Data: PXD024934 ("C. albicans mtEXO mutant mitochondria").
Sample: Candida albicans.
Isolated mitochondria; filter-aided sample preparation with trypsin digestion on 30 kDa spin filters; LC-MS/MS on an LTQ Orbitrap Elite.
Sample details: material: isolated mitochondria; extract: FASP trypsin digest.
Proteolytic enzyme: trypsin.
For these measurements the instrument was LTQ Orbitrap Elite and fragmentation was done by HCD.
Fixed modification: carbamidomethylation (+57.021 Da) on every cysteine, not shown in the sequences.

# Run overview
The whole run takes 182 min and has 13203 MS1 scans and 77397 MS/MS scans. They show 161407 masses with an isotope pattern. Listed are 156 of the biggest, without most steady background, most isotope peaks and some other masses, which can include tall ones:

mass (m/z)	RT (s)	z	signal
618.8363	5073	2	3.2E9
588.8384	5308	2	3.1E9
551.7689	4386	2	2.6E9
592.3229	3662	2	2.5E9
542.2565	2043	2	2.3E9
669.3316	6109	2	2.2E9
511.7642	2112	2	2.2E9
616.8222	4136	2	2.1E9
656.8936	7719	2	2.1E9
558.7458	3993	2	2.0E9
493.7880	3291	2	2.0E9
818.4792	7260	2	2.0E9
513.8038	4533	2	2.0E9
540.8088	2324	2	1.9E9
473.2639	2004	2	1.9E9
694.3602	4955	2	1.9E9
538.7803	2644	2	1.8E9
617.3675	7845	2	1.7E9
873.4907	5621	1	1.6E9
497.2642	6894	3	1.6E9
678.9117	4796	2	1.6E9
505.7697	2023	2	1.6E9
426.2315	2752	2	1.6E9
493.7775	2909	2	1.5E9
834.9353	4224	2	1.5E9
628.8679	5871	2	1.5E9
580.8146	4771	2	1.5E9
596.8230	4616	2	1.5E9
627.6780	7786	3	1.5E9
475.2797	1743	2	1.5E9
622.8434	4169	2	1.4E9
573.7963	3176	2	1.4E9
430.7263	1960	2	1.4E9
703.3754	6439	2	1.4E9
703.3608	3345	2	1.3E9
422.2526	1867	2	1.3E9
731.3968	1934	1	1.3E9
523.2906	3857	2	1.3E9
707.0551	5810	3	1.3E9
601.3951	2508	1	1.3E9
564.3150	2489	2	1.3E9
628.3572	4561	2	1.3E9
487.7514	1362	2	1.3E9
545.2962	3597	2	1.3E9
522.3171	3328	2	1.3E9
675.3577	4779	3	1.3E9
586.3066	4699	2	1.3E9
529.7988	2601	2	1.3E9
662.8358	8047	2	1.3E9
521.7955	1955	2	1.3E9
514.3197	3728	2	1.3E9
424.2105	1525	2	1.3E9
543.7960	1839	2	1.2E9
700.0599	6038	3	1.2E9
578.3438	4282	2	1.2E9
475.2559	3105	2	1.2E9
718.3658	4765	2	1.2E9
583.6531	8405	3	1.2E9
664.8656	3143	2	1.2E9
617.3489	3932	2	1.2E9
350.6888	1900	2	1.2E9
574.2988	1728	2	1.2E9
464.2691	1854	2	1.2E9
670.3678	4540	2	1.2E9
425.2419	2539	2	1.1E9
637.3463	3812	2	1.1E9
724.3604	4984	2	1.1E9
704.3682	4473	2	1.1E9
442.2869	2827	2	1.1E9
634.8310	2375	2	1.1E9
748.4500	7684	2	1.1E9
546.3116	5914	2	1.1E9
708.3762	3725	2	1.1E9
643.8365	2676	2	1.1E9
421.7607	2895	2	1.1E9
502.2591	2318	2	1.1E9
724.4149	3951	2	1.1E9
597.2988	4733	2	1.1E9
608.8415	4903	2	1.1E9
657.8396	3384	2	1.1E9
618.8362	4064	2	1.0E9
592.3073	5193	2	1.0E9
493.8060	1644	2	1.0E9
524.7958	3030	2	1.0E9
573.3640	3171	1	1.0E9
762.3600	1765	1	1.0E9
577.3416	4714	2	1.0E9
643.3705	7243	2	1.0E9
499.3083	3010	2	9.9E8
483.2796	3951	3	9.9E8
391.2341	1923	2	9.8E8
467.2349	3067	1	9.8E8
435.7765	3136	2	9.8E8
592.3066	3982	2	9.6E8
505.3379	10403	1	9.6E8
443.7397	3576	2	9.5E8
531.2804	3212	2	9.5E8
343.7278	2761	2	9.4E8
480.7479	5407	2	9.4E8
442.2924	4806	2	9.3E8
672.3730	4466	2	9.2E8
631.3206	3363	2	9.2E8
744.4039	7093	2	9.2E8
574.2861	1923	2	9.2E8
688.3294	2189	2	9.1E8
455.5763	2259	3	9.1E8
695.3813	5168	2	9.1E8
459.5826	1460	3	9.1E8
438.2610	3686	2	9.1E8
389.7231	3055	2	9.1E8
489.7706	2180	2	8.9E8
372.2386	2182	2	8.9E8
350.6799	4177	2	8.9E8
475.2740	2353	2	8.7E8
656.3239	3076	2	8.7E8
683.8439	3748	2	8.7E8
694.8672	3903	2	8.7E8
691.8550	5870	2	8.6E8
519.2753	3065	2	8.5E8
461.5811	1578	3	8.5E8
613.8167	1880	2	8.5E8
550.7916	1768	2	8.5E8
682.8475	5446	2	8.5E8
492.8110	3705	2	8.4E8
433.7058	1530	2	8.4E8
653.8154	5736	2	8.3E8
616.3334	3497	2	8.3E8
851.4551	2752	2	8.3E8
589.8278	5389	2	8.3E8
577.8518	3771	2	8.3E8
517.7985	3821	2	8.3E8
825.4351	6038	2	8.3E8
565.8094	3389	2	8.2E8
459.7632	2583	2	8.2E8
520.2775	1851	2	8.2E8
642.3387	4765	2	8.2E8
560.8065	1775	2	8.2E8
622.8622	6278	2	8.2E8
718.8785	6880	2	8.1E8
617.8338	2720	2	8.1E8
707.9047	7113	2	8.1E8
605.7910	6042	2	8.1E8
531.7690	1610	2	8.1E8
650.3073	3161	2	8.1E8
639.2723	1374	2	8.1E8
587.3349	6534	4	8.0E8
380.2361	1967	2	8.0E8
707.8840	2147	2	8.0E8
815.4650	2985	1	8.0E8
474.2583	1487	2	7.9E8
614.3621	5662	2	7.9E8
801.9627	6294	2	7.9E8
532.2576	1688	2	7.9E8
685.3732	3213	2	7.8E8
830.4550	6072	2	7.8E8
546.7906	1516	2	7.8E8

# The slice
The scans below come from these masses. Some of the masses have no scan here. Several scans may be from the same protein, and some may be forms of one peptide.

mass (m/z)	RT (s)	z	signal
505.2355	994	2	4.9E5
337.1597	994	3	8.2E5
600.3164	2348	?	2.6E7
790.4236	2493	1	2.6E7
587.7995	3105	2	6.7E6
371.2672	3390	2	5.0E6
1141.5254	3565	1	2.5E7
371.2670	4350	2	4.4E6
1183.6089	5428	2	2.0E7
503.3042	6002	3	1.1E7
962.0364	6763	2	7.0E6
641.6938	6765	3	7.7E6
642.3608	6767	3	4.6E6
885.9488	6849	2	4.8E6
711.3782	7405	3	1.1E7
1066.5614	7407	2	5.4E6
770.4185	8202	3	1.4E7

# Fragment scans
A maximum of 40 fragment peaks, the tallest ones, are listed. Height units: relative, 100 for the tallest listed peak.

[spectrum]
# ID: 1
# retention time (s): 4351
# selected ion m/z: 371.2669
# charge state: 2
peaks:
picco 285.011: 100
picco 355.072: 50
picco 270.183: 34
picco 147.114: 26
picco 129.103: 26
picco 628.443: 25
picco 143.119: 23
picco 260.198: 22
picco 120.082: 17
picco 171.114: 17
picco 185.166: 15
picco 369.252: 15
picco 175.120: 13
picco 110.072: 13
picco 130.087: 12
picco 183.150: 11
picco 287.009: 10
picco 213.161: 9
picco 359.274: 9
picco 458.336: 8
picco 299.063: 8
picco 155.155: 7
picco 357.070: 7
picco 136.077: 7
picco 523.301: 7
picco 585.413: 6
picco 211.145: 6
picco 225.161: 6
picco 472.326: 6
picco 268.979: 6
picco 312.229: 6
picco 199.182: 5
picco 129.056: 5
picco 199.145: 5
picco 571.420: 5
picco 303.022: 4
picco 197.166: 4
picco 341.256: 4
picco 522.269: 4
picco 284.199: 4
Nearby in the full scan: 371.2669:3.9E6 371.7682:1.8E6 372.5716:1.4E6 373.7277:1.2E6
Peak assignments:
147.114  y1
260.198  y2
458.336  y4
571.420  y5
628.443  y6
171.114  b2
284.199  b3
129.103  y1-H2O
130.087  y1-NH3
341.256  y3-H2O
143.119  a2
270.183  int(GLV)
312.229  int(LVV)
369.252  int(GLVV)
Putative peptide: LGLVVIK (prob. 0.99)

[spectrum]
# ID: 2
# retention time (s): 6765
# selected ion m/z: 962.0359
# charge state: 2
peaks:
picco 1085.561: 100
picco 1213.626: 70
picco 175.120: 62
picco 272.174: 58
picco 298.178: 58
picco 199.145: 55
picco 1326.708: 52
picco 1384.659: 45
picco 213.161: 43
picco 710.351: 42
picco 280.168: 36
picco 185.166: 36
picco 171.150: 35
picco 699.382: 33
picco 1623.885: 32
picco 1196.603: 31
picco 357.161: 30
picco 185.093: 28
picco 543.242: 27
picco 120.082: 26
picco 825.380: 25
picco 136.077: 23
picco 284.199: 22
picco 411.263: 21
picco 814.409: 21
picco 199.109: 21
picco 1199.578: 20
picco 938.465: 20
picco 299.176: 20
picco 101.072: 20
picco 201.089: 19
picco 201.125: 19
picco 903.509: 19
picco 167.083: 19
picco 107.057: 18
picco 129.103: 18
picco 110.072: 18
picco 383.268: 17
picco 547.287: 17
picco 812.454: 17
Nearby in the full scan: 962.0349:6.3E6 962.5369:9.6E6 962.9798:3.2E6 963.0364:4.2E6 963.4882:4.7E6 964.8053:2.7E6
Peak assignments:
175.120  y1
272.174  y2
699.382  y6
814.409  y7
1085.561  y10
1213.626  y11
1326.708  y12
1623.885  y15
199.145  b2
1196.603  y11-NH3
171.150  a2
167.083  int(PS-H2O)
185.093  int(PS)
199.109  int(TP)
201.125  int(VT)
280.168  int(VTP-H2O)
298.178  int(VTP)
411.263  int(PSLI)
101.072  imm. Q
Putative peptide: VVTPSLIQGTIDENAIPR (prob. 0.99)
Probably co-isolated: VLAEQGGANFLDYGSIDR (2+), giving b2 213.161, b3 284.199, y5 547.287, y6 710.351, y7 825.380, y8 938.465, y10 1199.578, y13 1384.659

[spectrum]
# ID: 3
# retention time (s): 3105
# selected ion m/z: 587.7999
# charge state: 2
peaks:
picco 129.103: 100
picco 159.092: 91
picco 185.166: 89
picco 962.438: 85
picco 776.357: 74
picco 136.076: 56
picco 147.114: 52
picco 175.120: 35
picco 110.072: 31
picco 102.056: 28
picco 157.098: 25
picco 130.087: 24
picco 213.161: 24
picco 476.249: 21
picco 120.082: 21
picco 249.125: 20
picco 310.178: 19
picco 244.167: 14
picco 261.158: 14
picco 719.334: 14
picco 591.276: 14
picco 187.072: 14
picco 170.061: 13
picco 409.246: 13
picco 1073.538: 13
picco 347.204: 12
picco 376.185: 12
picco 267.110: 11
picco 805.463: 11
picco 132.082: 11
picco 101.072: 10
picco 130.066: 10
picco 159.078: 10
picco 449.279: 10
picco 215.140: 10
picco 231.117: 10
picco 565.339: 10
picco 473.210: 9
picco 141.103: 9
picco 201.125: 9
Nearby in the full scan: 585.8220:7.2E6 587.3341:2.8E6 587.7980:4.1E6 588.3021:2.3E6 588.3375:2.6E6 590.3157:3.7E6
Peak assignments:
175.120  y1
347.204  y3
476.249  y4
591.276  y5
719.334  y6
776.357  y7
962.438  y8
213.161  b2
473.210  y8-NH3(2+)
185.166  a2
101.072  imm. Q
102.056  imm. E
159.092  imm. W
Putative peptide: VIWGQDETAR (prob. 0.99)

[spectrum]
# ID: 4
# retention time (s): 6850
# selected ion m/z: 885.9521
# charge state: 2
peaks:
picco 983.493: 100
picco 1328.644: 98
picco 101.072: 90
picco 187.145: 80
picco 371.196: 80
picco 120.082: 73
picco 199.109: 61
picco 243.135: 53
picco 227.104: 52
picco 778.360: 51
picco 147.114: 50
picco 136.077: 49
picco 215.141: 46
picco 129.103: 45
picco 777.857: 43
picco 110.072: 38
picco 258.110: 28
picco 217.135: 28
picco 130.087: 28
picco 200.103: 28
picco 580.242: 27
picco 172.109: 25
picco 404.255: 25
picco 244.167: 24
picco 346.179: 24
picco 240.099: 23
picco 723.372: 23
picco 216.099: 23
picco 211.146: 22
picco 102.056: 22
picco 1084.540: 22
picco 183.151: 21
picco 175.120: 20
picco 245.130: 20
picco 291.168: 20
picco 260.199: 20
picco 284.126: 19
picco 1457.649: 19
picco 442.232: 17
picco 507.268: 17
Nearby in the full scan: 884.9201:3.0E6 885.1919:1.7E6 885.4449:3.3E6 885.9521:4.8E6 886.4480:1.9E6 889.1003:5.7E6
Peak assignments:
147.114  y1
291.168  y3
404.255  y4
723.372  y7
983.493  y9
1084.540  y10
243.135  b2
371.196  b3
442.232  b4
129.103  y1-H2O
130.087  y1-NH3
215.141  a2
172.109  int(QA-CO)
199.109  int(TP)
200.103  int(QA)
217.135  int(PF-CO)
240.099  int(EQ-H2O)
245.130  int(PF)
258.110  int(EQ)
346.179  int(PFT)
580.242  int(PYGFD)
101.072  imm. Q
102.056  imm. E
120.082  imm. F
136.077  imm. Y
Putative peptide: IEQAPFTPYGFDIGSK via the M+1 peak (prob. 0.99)

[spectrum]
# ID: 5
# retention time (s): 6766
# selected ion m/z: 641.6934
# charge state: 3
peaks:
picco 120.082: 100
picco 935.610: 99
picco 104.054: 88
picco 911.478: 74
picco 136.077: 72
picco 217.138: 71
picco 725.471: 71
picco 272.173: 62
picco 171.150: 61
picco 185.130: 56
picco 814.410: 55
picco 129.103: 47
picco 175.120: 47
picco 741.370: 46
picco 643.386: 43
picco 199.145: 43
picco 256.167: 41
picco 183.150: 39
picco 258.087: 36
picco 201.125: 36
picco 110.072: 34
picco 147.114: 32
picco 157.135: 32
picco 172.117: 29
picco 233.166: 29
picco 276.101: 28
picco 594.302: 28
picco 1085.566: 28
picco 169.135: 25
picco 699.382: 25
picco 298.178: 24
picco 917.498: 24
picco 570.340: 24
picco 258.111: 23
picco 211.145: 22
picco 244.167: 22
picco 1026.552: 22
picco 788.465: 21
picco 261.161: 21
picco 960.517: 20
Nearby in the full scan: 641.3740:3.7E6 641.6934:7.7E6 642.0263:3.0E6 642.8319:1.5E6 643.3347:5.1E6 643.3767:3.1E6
The same neutral mass as scan 2, at another charge and at about the same time. The peaks in common include that scan's b2, y1, y2, y6, y7 and y10.
Peak assignments:
175.120  y1
272.173  y2
570.340  y5
699.382  y6
814.410  y7
1085.566  y10
199.145  b2
171.150  a2
298.178  int(VTP)
Putative peptide: VVTPSLIQGTIDENAIPR (prob. 0.90)

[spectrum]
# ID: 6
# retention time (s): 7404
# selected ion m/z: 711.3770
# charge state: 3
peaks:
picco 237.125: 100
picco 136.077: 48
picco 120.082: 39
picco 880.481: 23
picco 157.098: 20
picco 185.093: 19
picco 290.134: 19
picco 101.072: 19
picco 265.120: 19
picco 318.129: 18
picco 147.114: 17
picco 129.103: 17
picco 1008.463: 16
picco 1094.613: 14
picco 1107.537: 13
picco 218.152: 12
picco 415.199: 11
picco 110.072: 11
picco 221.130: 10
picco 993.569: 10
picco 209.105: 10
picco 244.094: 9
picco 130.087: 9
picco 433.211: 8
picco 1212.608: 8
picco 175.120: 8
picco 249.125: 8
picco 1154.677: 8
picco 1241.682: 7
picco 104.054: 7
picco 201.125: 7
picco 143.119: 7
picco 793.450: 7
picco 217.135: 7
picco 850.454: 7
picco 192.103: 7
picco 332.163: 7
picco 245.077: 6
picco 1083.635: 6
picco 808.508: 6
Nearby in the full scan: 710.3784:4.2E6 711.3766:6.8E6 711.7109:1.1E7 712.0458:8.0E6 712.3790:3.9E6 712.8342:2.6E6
Peak assignments:
147.114  y1
218.152  y2
808.508  y7
1083.635  y9
1154.677  y10
265.120  b2
129.103  y1-H2O
130.087  y1-NH3
201.125  y2-NH3
237.125  a2
244.094  int(DQ)
245.077  int(ED)
101.072  imm. Q
110.072  imm. H
120.082  imm. F
136.077  imm. Y
Putative peptide: TYEDLDQLAFQHIQVIAK (prob. 0.90)

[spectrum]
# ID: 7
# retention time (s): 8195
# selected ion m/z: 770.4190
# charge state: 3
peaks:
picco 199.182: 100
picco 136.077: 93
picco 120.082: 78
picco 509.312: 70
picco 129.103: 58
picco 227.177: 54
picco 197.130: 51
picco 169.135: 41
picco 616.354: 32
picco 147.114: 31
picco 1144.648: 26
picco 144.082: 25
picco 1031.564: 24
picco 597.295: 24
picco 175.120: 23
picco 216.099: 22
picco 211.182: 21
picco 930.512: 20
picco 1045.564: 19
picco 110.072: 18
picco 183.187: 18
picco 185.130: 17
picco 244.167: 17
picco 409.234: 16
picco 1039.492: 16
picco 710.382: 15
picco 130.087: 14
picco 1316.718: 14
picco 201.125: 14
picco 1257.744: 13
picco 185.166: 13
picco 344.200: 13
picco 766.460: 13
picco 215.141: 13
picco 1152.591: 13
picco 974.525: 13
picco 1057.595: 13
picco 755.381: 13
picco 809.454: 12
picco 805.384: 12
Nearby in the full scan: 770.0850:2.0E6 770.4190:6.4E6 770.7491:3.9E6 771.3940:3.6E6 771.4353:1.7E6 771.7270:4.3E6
Peak assignments:
147.114  y1
616.354  y5
930.512  y8
1031.564  y9
1144.648  y10
1257.744  y11
227.177  b2
129.103  y1-H2O
130.087  y1-NH3
199.182  a2
120.082  imm. F
Putative peptide: ILTNEDAFFILTGEKPQMLK via the M+1 peak (prob. 0.90)

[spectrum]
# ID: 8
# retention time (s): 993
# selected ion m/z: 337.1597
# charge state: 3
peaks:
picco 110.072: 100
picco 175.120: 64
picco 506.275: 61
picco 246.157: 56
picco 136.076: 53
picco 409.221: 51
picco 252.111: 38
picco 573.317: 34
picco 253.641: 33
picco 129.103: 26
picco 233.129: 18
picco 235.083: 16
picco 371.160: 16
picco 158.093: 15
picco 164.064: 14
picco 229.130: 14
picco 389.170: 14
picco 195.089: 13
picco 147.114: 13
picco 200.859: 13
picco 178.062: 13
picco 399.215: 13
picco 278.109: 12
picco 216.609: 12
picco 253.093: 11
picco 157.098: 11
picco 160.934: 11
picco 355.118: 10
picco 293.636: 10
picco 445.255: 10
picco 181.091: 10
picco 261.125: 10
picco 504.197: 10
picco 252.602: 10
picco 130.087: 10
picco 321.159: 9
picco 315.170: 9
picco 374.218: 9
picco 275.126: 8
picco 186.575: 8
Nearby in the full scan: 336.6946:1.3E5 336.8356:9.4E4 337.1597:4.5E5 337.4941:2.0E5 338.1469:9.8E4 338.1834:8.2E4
Peak assignments:
175.120  y1
246.157  y2
409.221  y3
506.275  y4
253.641  y4(2+)
252.111  b2
389.170  b3
195.089  b3(2+)
504.197  b4
252.602  b4(2+)
158.093  y1-NH3
229.130  y2-NH3
235.083  b2-NH3
371.160  b3-H2O
186.575  b3-NH3(2+)
233.129  int(PY-CO)
253.093  int(HD)
261.125  int(PY)
275.126  int(HH)
110.072  imm. H
136.076  imm. Y
Putative peptide: NHHDPYAR (prob. 0.99)

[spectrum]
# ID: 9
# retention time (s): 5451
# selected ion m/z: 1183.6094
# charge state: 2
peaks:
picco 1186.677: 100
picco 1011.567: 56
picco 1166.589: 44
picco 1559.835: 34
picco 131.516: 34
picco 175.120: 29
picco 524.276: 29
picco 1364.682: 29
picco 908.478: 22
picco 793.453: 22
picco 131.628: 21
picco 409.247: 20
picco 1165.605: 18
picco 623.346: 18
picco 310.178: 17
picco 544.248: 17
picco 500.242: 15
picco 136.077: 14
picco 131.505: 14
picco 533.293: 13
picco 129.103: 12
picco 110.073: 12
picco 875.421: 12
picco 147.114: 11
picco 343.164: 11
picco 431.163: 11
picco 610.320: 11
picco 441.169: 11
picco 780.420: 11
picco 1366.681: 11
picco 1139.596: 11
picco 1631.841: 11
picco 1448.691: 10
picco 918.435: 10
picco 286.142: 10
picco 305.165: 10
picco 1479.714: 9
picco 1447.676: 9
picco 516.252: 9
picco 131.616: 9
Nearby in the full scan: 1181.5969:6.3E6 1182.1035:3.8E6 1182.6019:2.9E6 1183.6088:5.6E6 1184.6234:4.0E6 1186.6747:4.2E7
Peak assignments:
147.114  y1
1559.835  y14
780.420  y14(2+)
129.103  y1-H2O
441.169  b4-NH3
136.077  imm. Y
Putative peptide: QAEEYLAPQNVGDYVIRPSSK via the M+2 peak (prob. 0.30); alternatively FEIGDEILRPSSFIEQEIDK via the M+1 peak (prob. 0.05); alternatively none of these (prob. 0.65)

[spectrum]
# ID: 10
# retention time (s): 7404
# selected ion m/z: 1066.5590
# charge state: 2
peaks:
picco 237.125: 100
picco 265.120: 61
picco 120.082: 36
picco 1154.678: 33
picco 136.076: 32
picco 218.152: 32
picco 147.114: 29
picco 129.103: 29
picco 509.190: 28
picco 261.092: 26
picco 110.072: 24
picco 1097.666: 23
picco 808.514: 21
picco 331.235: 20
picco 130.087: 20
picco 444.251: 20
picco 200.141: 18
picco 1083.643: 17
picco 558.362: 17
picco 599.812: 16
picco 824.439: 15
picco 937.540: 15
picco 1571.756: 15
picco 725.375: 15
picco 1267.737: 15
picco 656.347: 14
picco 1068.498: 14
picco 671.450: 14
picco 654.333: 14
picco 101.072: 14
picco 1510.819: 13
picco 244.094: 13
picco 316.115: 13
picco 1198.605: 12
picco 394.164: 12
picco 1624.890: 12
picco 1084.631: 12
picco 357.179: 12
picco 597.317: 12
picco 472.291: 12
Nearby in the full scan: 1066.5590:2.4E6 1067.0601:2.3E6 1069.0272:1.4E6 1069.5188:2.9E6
The same neutral mass as scan 6, in a different charge state and at about the same time. Recurring here: that scan's b2, y1, y2, y7, y9 and y10.
Peak assignments:
147.114  y1
218.152  y2
331.235  y3
558.362  y5
671.450  y6
808.514  y7
1083.643  y9
1154.678  y10
1267.737  y11
1510.819  y13
265.120  b2
394.164  b3
509.190  b4
129.103  y1-H2O
130.087  y1-NH3
200.141  y2-H2O
237.125  a2
244.094  int(DQ)
357.179  int(LDQ)
101.072  imm. Q
110.072  imm. H
120.082  imm. F
136.076  imm. Y
Putative peptide: TYEDLDQLAFQHIQVIAK (prob. 0.99)

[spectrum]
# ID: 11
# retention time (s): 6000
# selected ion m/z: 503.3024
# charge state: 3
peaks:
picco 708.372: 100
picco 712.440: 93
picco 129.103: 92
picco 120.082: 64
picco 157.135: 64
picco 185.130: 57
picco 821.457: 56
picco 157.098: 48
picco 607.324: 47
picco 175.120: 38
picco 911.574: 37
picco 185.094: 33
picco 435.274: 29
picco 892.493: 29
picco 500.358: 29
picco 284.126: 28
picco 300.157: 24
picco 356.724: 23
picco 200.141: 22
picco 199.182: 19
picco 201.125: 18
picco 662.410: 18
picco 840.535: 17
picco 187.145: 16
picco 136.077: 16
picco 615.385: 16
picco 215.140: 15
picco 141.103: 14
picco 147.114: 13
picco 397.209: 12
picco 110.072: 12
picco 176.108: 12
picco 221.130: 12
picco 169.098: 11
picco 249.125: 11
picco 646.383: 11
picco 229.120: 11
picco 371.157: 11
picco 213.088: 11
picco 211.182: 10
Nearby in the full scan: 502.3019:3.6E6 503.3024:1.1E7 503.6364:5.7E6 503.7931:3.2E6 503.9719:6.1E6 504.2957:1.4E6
Peak assignments:
175.120  y1
500.358  y4
615.385  y5
712.440  y6
356.724  y6(2+)
840.535  y7
911.574  y8
662.410  y12(2+)
185.094  b2
371.157  b4
157.098  a2
284.126  int(PAD)
300.157  int(ADL)
397.209  int(PADL)
Putative peptide: SPADLIAKPDVLLR (prob. 0.99)
Probably co-isolated: LAITGDIFR (2+), giving b2 185.130, y3 435.274, y5 607.324, y6 708.372, y7 821.457, y8 892.493

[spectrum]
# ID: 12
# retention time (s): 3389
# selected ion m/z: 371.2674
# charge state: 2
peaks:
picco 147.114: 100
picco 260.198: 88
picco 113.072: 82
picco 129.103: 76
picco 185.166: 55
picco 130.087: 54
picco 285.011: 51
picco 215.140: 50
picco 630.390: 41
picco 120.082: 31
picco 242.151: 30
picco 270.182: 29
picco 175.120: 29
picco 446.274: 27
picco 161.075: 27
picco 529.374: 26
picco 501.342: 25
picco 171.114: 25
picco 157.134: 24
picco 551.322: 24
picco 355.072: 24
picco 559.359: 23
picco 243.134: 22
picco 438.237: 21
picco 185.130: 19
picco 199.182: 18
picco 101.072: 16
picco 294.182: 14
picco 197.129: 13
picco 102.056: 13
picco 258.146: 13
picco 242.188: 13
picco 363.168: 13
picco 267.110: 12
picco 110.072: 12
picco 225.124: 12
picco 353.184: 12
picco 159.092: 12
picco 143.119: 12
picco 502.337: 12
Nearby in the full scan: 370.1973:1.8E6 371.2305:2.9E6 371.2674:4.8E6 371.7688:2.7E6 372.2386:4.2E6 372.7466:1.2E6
The same precursor as scan 1, but 16 min earlier. Shared peaks include scan 1's b2, y1 and y2.
Peak assignments:
147.114  y1
260.198  y2
171.114  b2
129.103  y1-H2O
130.087  y1-NH3
242.188  y2-H2O
143.119  a2
270.182  int(GLV)
Putative peptide: LGLVVIK (prob. 0.85); alternatively none of these (prob. 0.15)

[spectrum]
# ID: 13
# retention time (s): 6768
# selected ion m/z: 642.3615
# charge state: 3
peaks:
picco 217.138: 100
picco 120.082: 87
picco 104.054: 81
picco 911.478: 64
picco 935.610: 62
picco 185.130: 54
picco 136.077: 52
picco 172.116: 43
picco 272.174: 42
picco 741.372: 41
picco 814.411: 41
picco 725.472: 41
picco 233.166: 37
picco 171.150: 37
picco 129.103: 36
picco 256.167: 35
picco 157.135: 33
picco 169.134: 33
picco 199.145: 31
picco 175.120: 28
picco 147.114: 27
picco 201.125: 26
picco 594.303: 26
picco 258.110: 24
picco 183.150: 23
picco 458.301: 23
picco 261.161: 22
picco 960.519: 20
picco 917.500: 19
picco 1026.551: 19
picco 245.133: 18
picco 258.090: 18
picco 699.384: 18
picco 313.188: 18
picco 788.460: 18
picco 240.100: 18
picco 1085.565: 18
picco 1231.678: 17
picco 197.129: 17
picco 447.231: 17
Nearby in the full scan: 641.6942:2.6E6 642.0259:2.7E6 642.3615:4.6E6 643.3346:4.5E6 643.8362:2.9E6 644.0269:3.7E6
Peak assignments:
175.120  y1
272.174  y2
699.384  y6
814.411  y7
1085.565  y10
199.145  b2
171.150  a2
Putative peptide: VVTPSLIQGTIDENAIPR via the M+2 peak (prob. 0.90)

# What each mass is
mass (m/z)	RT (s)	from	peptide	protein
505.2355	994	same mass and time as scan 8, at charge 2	NHHDPYAR	SPT6
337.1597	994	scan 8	NHHDPYAR	SPT6
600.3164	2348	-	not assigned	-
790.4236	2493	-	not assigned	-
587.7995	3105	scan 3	VIWGQDETAR	SPT6
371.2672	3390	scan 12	LGLVVIK	SPT6
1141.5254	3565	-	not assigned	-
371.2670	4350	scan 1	LGLVVIK	SPT6
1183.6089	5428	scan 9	QAEEYLAPQNVGDYVIRPSSK via the M+2 peak (only a guess)	SPT6, if the peptide is right
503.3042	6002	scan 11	SPADLIAKPDVLLR	SPT6
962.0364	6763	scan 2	VVTPSLIQGTIDENAIPR	SPT6
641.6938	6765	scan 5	VVTPSLIQGTIDENAIPR	SPT6
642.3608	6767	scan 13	VVTPSLIQGTIDENAIPR via the M+2 peak	SPT6
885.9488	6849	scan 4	IEQAPFTPYGFDIGSK via the M+1 peak	SPT6
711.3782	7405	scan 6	TYEDLDQLAFQHIQVIAK	SPT6
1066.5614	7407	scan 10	TYEDLDQLAFQHIQVIAK	SPT6
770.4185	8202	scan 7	ILTNEDAFFILTGEKPQMLK via the M+1 peak	SPT6

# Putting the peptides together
- Scans 1, 2, 3, 4, 5, 6, 7, 8, 10, 11, 12 and 13: 8 peptides of Transcription elongation factor SPT6 (SPT6, Q3MNT0). These scans cover residues 586-599, 606-612, 688-703, 809-818, 1069-1088, 1102-1109, 1115-1132 and 1276-1293 of its 1401 residues. Scan 9 may belong here too.